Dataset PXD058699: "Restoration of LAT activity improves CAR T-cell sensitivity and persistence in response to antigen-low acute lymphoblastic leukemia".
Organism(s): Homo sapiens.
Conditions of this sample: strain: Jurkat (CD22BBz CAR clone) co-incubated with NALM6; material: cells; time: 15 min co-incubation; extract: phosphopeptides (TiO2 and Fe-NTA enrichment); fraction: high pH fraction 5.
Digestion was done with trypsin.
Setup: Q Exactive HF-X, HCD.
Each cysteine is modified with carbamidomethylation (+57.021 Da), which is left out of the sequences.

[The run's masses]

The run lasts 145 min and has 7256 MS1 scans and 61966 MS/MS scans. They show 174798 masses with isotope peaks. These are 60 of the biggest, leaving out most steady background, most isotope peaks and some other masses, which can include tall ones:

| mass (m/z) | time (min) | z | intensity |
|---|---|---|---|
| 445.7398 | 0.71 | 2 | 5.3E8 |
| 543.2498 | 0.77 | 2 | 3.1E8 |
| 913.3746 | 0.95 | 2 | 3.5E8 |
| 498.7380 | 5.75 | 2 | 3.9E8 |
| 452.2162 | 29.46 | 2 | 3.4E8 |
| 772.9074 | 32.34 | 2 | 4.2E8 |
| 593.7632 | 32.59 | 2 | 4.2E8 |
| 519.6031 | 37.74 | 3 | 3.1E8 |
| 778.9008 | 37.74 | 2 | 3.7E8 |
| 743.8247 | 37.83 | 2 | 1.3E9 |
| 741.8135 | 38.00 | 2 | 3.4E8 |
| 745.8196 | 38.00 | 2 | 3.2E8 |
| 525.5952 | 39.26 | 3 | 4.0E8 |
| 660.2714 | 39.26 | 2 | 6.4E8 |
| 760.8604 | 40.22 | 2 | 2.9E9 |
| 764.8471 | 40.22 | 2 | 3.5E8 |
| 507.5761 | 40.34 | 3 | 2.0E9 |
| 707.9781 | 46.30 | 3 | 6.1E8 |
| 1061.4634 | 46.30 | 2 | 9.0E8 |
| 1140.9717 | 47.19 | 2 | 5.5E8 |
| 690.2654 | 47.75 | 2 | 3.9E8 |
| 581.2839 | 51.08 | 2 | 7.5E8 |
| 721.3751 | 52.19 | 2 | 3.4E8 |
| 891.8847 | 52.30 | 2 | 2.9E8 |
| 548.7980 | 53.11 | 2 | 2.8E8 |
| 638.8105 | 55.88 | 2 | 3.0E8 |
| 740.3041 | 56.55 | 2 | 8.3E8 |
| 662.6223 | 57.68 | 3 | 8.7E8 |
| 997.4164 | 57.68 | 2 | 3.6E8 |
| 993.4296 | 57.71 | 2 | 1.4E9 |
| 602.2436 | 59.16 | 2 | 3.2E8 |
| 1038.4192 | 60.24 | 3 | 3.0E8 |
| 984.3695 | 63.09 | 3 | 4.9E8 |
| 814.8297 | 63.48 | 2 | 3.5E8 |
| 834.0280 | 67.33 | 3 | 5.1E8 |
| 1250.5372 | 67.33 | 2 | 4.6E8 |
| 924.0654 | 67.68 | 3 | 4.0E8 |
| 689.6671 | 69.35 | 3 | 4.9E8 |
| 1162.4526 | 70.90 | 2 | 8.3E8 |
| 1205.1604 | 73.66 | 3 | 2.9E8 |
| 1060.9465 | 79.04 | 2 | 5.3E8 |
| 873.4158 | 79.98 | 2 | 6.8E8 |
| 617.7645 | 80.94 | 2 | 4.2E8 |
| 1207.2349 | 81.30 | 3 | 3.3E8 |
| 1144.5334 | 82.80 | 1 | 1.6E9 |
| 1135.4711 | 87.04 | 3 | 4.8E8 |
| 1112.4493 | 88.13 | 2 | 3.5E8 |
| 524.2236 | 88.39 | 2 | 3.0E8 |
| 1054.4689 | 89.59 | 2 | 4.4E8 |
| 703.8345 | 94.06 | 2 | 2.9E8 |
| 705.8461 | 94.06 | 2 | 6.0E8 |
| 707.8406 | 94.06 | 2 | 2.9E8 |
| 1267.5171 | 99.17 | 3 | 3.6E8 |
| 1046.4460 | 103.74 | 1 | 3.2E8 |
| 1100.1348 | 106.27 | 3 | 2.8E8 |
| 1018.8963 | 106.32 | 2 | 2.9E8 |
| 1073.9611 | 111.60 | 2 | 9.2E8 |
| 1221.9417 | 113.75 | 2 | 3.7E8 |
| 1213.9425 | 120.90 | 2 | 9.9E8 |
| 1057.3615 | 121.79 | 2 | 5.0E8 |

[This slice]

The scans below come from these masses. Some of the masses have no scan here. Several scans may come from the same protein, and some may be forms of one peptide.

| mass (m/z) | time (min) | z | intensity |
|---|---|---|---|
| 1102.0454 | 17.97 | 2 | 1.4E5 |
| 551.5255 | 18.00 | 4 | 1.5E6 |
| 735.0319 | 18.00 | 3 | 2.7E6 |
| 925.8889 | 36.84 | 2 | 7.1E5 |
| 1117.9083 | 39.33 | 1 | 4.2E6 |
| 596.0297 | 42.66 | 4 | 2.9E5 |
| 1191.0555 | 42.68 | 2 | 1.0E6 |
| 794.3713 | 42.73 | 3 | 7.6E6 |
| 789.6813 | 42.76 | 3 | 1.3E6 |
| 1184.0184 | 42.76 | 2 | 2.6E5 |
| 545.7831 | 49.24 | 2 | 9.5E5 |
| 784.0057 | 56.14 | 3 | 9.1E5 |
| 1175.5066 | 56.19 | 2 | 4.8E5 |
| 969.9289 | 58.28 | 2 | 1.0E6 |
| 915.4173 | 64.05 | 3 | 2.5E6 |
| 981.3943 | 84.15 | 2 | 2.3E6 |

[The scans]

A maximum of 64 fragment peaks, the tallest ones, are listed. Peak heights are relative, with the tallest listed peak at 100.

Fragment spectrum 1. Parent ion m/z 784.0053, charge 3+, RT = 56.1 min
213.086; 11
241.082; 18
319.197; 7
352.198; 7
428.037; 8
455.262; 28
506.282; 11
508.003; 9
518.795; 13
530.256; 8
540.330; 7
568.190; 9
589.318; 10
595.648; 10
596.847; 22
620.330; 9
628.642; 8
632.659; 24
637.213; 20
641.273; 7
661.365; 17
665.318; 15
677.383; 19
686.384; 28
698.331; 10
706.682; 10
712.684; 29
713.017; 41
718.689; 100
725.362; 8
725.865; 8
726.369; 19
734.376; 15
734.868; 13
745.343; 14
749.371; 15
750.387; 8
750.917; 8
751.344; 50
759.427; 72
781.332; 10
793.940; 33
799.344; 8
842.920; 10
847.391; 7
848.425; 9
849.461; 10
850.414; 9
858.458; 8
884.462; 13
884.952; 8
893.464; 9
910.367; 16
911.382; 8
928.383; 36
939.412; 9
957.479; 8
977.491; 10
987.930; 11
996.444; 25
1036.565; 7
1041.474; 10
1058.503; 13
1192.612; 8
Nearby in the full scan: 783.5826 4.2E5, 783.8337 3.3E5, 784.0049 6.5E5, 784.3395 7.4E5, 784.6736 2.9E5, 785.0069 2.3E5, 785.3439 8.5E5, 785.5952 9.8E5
Likeliest peptide: (-17.03)-QEES(+79.97)ES(+79.97)PVERPLKENPPNK
Match confidence: almost certain, 99%
Source protein: SRSF protein kinase 1 (SRPK1, Q96SB4)
Marked peaks:
y4+	455.262
y9+	1036.565
y9++	518.795
y10++	596.847
y11++	661.365
y13++	759.427
y14++	842.920
b2+	241.082
y13-NH3++	750.917
y14-H3PO4++	793.940
y15-H3PO4++	858.458
b5-H3PO4+	568.190
b17-H3PO4++	996.444
a2+	213.086
p-H3PO4+++	751.344

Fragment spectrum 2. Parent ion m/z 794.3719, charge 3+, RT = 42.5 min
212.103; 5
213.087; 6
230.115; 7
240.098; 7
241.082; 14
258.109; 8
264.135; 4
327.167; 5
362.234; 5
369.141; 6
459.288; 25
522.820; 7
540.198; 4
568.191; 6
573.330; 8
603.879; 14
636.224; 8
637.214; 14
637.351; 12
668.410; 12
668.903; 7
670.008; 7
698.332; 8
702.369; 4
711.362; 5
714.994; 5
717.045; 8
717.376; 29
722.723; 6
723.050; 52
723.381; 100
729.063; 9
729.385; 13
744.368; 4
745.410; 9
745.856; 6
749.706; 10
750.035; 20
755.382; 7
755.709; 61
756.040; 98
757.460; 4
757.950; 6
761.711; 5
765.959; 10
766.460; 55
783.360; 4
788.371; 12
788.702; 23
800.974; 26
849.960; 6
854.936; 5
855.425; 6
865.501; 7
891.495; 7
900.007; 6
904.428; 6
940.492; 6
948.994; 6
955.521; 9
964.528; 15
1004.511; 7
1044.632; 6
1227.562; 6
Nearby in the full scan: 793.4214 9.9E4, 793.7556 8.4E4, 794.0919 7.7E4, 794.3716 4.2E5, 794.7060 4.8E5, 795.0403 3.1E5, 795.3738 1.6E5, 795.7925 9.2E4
Likeliest peptide: QEES(+79.97)ES(+79.97)PVER(+6.02)PLK(+4.03)ENPPNK(+4.03)
Match confidence: almost certain, 99%
Source protein: SRSF protein kinase 1 (SRPK1, Q96SB4)
Marked peaks:
y3+	362.234
y4+	459.288
y5+	573.330
y6+	702.369
y9+	1044.632
y9++	522.820
y10++	603.879
y11++	668.410
y13++	766.460
y14++	849.960
b2+	258.109
y13-H2O++	757.460
y13-NH3++	757.950
y14-H3PO4++	800.974
y15-H3PO4++	865.501
y16-H3PO4++	948.994
b2-H2O+	240.098
b2-NH3+	241.082
b3-H2O+	369.141
a2+	230.115
p-H3PO4+++	761.711
p-H2O+++	788.371
p-NH3+++	788.702

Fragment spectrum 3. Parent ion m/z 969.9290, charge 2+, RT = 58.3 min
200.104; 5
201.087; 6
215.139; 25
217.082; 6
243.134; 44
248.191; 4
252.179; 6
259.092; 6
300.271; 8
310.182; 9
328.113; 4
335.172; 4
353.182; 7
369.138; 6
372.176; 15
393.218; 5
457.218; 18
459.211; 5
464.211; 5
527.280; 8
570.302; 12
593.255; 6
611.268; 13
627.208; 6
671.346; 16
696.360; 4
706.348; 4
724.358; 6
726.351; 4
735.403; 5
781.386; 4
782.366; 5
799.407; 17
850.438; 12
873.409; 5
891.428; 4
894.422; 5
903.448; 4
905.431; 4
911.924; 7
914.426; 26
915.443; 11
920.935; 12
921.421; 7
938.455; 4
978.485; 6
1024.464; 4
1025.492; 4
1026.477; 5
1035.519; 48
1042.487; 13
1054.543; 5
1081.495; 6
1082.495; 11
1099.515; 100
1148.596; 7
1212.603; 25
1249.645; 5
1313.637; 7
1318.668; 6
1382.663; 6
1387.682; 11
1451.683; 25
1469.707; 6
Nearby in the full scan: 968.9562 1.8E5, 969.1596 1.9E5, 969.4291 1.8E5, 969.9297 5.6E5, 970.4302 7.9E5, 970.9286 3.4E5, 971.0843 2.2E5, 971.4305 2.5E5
Likeliest peptide: LEESS(+79.97)TIGQDQTLM(+15.99)ER(+6.02)
Match confidence: highly likely, 90%
Source protein: SRSF protein kinase 1 (SRPK1, Q96SB4)
Marked peaks:
y2+	310.182
y3+	457.218
y4+	570.302
y5+	671.346
y6+	799.407
y7+	914.426
y8+	1042.487
y9+	1099.515
y10+	1212.603
y11+	1313.637
b2+	243.134
b3+	372.176
b4+	459.211
y3-CH4SO+	393.218
y6-H2O+	781.386
y6-NH3+	782.366
y7-CH4SO+	850.438
y8-H2O+	1024.464
y9-CH4SO+	1035.519
y9-H2O+	1081.495
y9-NH3+	1082.495
y10-CH4SO+	1148.596
y11-CH4SO+	1249.645
y12-H3PO4+	1382.663
y13-H3PO4+	1469.707
a2+	215.139
p-H3PO4++	920.935
int(ES)	217.082
int(EE)	259.092

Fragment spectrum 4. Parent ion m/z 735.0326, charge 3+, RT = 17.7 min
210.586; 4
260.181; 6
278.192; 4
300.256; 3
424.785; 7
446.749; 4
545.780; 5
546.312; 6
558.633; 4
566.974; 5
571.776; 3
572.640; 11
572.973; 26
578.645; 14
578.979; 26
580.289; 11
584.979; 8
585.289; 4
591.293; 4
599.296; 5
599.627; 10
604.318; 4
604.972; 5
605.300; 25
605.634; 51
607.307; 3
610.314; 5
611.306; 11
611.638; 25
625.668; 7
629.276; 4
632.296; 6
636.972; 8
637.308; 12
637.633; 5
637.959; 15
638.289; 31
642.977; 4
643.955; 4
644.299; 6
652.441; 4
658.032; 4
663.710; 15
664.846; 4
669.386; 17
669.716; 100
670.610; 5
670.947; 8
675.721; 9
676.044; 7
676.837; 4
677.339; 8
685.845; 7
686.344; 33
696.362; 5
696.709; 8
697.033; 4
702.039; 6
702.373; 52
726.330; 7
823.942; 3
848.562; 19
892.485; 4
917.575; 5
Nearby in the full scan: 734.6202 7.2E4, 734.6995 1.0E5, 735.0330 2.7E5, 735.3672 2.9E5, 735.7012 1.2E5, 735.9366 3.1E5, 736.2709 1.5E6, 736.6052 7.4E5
Likeliest peptide: R(+6.02)PNK(+4.03)QEES(+79.97)ES(+79.97)PVER(+6.02)PLK(+4.03)
Match confidence: more likely than not, 70%
Source protein: SRSF protein kinase 1 (SRPK1, Q96SB4), if the peptide is right
Marked peaks:
y5+	652.441
y7+	848.562
y7++	424.785
b2+	260.181
b7+	892.485
b7++	446.749
y8-H3PO4+	917.575
b9-H3PO4++	545.780
b10-H3PO4++	629.276
p-H3PO4+++	702.373

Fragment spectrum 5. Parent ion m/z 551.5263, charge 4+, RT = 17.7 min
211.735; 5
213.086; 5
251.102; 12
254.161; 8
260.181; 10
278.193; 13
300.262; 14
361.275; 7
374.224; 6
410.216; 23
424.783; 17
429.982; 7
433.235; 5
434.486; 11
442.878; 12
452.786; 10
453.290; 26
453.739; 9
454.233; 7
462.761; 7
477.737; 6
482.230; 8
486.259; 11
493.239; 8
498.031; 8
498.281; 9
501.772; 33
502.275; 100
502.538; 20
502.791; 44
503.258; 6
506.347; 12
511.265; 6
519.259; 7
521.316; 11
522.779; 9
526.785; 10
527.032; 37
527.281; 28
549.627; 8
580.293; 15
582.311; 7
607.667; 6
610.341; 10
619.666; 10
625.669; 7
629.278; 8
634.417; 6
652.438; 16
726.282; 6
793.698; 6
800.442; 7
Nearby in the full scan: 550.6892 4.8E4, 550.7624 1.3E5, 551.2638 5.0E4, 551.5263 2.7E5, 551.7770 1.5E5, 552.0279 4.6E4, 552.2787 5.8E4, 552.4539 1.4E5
Likeliest peptide: R(+6.02)PNK(+4.03)QEES(+79.97)ES(+79.97)PVER(+6.02)PLK(+4.03)
Match confidence: about even, 55%
Source protein: SRSF protein kinase 1 (SRPK1, Q96SB4), if the peptide is right
Marked peaks:
y3+	361.275
y5+	652.438
y7++	424.783
b2+	260.181
b3+	374.224
b4+	506.347
b10-H3PO4++	629.278
p-H3PO4++++	527.032
p-H3PO4++++ M+1	527.281

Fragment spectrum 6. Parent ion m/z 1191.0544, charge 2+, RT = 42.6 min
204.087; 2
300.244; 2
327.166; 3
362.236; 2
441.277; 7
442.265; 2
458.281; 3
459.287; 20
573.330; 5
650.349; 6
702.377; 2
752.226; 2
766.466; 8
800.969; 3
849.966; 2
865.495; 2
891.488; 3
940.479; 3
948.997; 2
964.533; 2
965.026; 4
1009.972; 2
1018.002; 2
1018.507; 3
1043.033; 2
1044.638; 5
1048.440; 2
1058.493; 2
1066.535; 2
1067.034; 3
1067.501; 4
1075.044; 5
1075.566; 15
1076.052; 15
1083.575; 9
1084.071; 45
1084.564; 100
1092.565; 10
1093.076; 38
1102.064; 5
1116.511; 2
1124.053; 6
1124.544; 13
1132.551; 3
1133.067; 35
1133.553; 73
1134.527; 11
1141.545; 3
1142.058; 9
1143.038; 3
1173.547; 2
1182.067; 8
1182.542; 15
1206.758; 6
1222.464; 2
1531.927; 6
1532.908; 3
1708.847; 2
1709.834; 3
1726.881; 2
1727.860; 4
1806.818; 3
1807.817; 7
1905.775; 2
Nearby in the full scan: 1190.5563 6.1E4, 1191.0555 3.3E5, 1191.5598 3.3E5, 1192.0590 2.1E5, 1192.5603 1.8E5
Same neutral mass as scan 2, at another charge and at about the same time. The peaks in common include that scan's y3+, y4+, y5+, y6+, y9+, y13++ and y14++.
Likeliest peptide: QEES(+79.97)ES(+79.97)PVER(+6.02)PLK(+4.03)ENPPNK(+4.03)
Match confidence: almost certain, 99%
Source protein: SRSF protein kinase 1 (SRPK1, Q96SB4)
Marked peaks:
y3+	362.236
y4+	459.287
y5+	573.330
y6+	702.377
y9+	1044.638
y10+	1206.758
y13+	1531.927
y13++	766.466
y14++	849.966
y4-H2O+	441.277
y4-NH3+	442.265
y15-H3PO4++	865.495
y16-H3PO4++	948.997
b6-H3PO4+	752.226
p-NH3++	1182.542

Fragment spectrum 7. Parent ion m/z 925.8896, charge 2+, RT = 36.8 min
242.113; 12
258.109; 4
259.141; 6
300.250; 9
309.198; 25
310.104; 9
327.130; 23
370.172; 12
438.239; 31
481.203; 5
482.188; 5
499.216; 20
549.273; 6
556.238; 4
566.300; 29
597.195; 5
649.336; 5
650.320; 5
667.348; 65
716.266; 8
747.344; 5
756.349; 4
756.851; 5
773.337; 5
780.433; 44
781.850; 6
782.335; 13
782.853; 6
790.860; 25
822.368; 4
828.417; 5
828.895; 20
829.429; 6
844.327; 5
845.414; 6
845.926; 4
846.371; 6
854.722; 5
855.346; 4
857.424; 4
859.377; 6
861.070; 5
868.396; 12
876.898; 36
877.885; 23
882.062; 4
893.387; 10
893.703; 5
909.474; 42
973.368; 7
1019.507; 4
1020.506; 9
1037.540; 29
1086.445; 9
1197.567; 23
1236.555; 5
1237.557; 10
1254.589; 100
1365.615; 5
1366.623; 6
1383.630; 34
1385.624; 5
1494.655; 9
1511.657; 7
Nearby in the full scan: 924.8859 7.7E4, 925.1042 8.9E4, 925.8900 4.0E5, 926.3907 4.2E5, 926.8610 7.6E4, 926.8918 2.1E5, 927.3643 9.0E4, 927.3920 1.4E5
Likeliest peptide: TAS(+79.97)QEGCQELTQEQR(+6.02)
Match confidence: highly likely, 90%
Alternatives: T(+79.97)ASQEGCQELTQEQR(+6.02) - less likely, 10%
The peaks do not settle the modification site.
Source protein: Peroxisomal ATPase PEX1 (PEX1, O43933)
Marked peaks, taking the likeliest candidate:
y2+	309.198
y3+	438.239
y4+	566.300
y5+	667.348
y6+	780.433
y7+	909.474
y8+	1037.540
y9+	1197.567
y10+	1254.589
y11+	1383.630
y12++	756.349
b5+	597.195
y4-NH3+	549.273
y5-H2O+	649.336
y5-NH3+	650.320
y8-NH3+	1020.506
y10-NH3+	1237.557
y11-H2O+	1365.615
y12-NH3+	1494.655
y12-H2O++	747.344
y13-H3PO4++	790.860
b3-H3PO4+	242.113
b4-H3PO4+	370.172
b5-H3PO4+	499.216
b6-H3PO4+	556.238
b7-H3PO4+	716.266
b8-H3PO4+	844.327
b9-H3PO4+	973.368
b10-H3PO4+	1086.445
p-H3PO4++	876.898
int(QE)	258.109
y12++ M+1	756.851
y11-H2O+ M+1	1366.623

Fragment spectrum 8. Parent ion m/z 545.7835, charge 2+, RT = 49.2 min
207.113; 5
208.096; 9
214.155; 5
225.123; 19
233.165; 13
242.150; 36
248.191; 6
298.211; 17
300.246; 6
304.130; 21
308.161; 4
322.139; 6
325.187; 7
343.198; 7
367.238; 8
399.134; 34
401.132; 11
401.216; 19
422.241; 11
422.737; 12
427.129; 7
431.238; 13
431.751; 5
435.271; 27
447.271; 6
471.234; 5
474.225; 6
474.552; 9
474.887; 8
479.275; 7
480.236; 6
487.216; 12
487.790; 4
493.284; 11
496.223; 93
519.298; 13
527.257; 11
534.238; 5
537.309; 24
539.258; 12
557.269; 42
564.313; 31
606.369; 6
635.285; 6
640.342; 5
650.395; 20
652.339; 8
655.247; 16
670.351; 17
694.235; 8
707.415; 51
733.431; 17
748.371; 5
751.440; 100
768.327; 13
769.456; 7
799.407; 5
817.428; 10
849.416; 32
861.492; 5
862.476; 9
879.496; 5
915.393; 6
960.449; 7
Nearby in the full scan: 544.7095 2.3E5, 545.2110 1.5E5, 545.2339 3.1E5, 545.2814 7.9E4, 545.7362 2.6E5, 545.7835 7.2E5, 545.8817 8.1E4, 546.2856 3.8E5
Likeliest peptide: IQTLTS(+79.97)SVR(+6.02)
Match confidence: more likely than not, 80%
Alternatives: IQTLTSS(+79.97)VR(+6.02) - less likely, 10%
The peaks do not settle the modification site.
Source protein: NADPH--cytochrome P450 reductase (POR, P16435)
Marked peaks, taking the likeliest candidate:
y3+	367.238
y4+	534.238
y5+	635.285
y6+	748.371
y7+	849.416
b2+	242.150
b3+	343.198
y5-H3PO4+	537.309
y6-H3PO4+	650.395
y7-H3PO4+	751.440
y8-H3PO4+	879.496
y8-NH3+	960.449
y8-H2O++	480.236
b2-NH3+	225.123
b3-H2O+	325.187
a2+	214.155

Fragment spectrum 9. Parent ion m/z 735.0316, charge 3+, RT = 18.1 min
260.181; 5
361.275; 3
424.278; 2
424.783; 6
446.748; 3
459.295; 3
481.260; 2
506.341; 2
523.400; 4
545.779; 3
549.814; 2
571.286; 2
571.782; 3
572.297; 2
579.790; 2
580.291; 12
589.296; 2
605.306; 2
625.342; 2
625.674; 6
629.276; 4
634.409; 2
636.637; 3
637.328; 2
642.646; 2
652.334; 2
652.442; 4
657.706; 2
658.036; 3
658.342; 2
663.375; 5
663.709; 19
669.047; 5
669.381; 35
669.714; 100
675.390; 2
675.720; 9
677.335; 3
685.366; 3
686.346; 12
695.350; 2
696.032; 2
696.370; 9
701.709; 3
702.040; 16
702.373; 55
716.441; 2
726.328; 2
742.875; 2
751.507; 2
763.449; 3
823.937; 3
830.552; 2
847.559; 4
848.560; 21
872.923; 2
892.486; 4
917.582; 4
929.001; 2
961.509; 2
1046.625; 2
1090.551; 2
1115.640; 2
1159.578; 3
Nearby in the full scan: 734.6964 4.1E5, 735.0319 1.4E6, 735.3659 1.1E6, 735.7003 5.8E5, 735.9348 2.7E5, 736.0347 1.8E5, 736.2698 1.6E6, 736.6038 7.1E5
Likeliest peptide: R(+6.02)PNK(+4.03)QEES(+79.97)ES(+79.97)PVER(+6.02)PLK(+4.03)
Match confidence: almost certain, 99%
Source protein: SRSF protein kinase 1 (SRPK1, Q96SB4)
Marked peaks:
y3+	361.275
y4+	523.400
y5+	652.442
y6+	751.507
y7+	848.560
y7++	424.783
b2+	260.181
b4+	506.341
b5+	634.409
b6+	763.449
b7+	892.486
b7++	446.748
y7-H2O+	830.552
y8-H3PO4+	917.582
y8-H3PO4++	459.295
y9-H3PO4+	1046.625
b8-H3PO4+	961.509
b8-H3PO4++	481.260
b9-H3PO4+	1090.551
b9-H3PO4++	545.779
b10-H3PO4++	629.276
b14-H3PO4++	872.923
p-H3PO4+++	702.373

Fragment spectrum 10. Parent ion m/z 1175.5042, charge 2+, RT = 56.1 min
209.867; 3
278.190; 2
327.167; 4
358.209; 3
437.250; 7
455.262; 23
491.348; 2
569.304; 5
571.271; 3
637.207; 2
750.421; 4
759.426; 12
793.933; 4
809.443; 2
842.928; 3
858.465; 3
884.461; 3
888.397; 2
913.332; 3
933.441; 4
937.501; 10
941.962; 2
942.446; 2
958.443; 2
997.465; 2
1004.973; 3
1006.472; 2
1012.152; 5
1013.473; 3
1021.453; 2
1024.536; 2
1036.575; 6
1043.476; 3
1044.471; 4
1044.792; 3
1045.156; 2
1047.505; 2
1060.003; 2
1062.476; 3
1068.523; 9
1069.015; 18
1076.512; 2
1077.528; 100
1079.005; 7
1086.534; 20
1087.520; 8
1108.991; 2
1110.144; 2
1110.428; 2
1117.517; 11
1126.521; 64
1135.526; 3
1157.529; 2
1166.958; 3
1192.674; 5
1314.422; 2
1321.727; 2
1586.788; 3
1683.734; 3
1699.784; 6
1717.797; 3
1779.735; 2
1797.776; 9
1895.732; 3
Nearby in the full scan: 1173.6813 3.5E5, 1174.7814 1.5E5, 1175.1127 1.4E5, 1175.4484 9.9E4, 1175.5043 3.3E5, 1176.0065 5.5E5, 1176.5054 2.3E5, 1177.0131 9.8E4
The same neutral mass as scan 1, at another charge and at about the same time. Shared peaks include that scan's y4+, y9+, y13++ and y14++.
Likeliest peptide: (-17.03)-QEES(+79.97)ES(+79.97)PVERPLKENPPNK
Match confidence: almost certain, 99%
Source protein: SRSF protein kinase 1 (SRPK1, Q96SB4)
Marked peaks:
y3+	358.209
y4+	455.262
y5+	569.304
y9+	1036.575
y10+	1192.674
y11+	1321.727
y13++	759.426
y14++	842.928
b10+	1314.422
b15+	1895.732
y4-H2O+	437.250
y13-H2O++	750.421
y14-H3PO4++	793.933
y15-H3PO4++	858.465
y16-H3PO4++	941.962
y17-H3PO4++	1006.472
b14-H3PO4+	1683.734
b15-H3PO4+	1797.776
p-H3PO4++	1126.521

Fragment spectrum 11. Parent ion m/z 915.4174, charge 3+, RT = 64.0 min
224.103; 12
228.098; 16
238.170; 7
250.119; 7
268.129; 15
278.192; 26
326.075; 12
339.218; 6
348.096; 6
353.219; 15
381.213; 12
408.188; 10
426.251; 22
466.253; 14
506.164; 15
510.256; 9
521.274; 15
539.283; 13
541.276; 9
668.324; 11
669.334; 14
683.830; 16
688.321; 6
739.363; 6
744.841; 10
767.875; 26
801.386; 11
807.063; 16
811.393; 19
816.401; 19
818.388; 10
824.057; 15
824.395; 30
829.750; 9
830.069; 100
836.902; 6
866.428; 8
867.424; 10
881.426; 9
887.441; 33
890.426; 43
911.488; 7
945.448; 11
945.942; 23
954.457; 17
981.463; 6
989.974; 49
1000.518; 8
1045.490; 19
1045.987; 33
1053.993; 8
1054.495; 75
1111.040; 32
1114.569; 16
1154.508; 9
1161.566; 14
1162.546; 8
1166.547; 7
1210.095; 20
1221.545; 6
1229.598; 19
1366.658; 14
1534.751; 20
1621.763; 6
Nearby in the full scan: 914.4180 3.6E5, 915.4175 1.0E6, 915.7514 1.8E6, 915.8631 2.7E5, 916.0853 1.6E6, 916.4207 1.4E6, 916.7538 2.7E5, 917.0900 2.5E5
Likeliest peptide: SAS(+79.97)PTIEAQGTSPAHDNIAFQDSTSK(+4.03)
Match confidence: about even, 60%
Alternatives: S(+79.97)ASPTIEAQGTSPAHDNIAFQDSTSK(+4.03) - about even, 40%
The peaks do not settle the modification site.
Source protein: Inositol 1,4,5-triphosphate receptor associated 2 (IRAG2, Q12912)
Marked peaks, taking the likeliest candidate:
y2+	238.170
y3+	339.218
y4+	426.251
y5+	541.276
y6+	669.334
y7+	816.401
y8+	887.441
y9+	1000.518
y10+	1114.569
y11+	1229.598
y12+	1366.658
y12++	683.830
y14+	1534.751
y14++	767.875
y15+	1621.763
y15++	811.393
y17++	890.426
y18++	954.457
y19++	989.974
y20++	1054.495
y21++	1111.040
y22++	1161.566
y23++	1210.095
y23+++	807.063
b3+	326.075
y17-H2O++	881.426
y18-H2O++	945.448
y18-NH3++	945.942
y19-NH3++	981.463
y20-H2O++	1045.490
y20-NH3++	1045.987
b3-H3PO4+	228.098
b5-H2O+	506.164
b6-H3PO4+	539.283
b7-H3PO4+	668.324
b8-H3PO4+	739.363
b9-H3PO4+	867.424

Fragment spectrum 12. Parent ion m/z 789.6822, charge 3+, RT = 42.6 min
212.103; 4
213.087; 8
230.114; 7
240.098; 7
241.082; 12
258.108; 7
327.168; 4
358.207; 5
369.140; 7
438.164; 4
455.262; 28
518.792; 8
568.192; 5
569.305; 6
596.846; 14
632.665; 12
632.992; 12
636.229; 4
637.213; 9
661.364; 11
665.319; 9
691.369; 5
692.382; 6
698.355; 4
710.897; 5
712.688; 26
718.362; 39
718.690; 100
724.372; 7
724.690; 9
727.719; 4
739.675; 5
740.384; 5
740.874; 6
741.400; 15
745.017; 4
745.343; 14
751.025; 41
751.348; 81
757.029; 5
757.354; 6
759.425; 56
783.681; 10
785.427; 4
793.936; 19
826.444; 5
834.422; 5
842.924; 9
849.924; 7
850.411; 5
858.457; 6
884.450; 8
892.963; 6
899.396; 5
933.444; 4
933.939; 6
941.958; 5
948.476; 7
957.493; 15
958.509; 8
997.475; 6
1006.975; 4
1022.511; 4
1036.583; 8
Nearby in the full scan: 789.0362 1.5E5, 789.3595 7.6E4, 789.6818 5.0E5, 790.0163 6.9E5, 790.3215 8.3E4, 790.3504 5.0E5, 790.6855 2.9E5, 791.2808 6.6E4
Compared with scan 1, this peptide measures about 17.03 Da heavier. Shared peaks include that scan's y4+, y9+, y9++, y10++, y11++, y13++ and y14++. Shifted by that mass: that scan's b2+ to 258.108.
Likeliest peptide: QEES(+79.97)ES(+79.97)PVERPLKENPPNK
Match confidence: almost certain, 99%
Source protein: SRSF protein kinase 1 (SRPK1, Q96SB4)
Marked peaks:
y3+	358.207
y4+	455.262
y5+	569.305
y6+	698.355
y7+	826.444
y9+	1036.583
y9++	518.792
y10++	596.846
y11++	661.364
y12++	710.897
y13++	759.425
y14++	842.924
b2+	258.108
y14-H3PO4++	793.936
y14-NH3++	834.422
y15-H3PO4++	858.457
y16-H3PO4++	941.958
b2-H2O+	240.098
b2-NH3+	241.082
b3-H2O+	369.140
a2+	230.114
p-H3PO4+++	757.029
p-H2O+++	783.681

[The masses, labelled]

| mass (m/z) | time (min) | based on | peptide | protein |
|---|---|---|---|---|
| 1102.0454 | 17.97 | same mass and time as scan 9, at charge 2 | R(+6.02)PNK(+4.03)QEES(+79.97)ES(+79.97)PVER(+6.02)PLK(+4.03) | SRPK1 |
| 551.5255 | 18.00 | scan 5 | R(+6.02)PNK(+4.03)QEES(+79.97)ES(+79.97)PVER(+6.02)PLK(+4.03) (uncertain) | SRPK1, if the peptide is right |
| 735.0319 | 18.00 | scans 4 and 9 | R(+6.02)PNK(+4.03)QEES(+79.97)ES(+79.97)PVER(+6.02)PLK(+4.03) | SRPK1 |
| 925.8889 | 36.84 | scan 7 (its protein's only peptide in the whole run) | TAS(+79.97)QEGCQELTQEQR(+6.02) (site uncertain) | PEX1 (rests on one peptide) |
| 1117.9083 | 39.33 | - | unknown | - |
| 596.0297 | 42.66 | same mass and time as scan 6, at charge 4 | QEES(+79.97)ES(+79.97)PVER(+6.02)PLK(+4.03)ENPPNK(+4.03) | SRPK1 |
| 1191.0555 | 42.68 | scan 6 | QEES(+79.97)ES(+79.97)PVER(+6.02)PLK(+4.03)ENPPNK(+4.03) | SRPK1 |
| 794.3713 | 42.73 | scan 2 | QEES(+79.97)ES(+79.97)PVER(+6.02)PLK(+4.03)ENPPNK(+4.03) | SRPK1 |
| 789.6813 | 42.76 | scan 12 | QEES(+79.97)ES(+79.97)PVERPLKENPPNK | SRPK1 |
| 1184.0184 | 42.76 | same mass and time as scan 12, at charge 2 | QEES(+79.97)ES(+79.97)PVERPLKENPPNK | SRPK1 |
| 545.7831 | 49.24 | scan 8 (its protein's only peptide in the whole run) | IQTLTS(+79.97)SVR(+6.02) (site uncertain) | POR (rests on one peptide) |
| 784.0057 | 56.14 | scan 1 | (-17.03)-QEES(+79.97)ES(+79.97)PVERPLKENPPNK | SRPK1 |
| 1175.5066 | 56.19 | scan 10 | (-17.03)-QEES(+79.97)ES(+79.97)PVERPLKENPPNK | SRPK1 |
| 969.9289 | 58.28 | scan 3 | LEESS(+79.97)TIGQDQTLM(+15.99)ER(+6.02) | SRPK1 |
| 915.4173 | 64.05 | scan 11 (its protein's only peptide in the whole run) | SAS(+79.97)PTIEAQGTSPAHDNIAFQDSTSK(+4.03) (site uncertain) | IRAG2 (rests on one peptide) |
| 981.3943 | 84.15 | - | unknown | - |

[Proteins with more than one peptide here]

- Scans 1, 2, 3, 6, 9, 10 and 12: 3 peptides of SRSF protein kinase 1 (SRPK1, Q96SB4). These scans cover residues 302-324 and 330-345 of its 655 residues. Scans 4 and 5 may belong here too.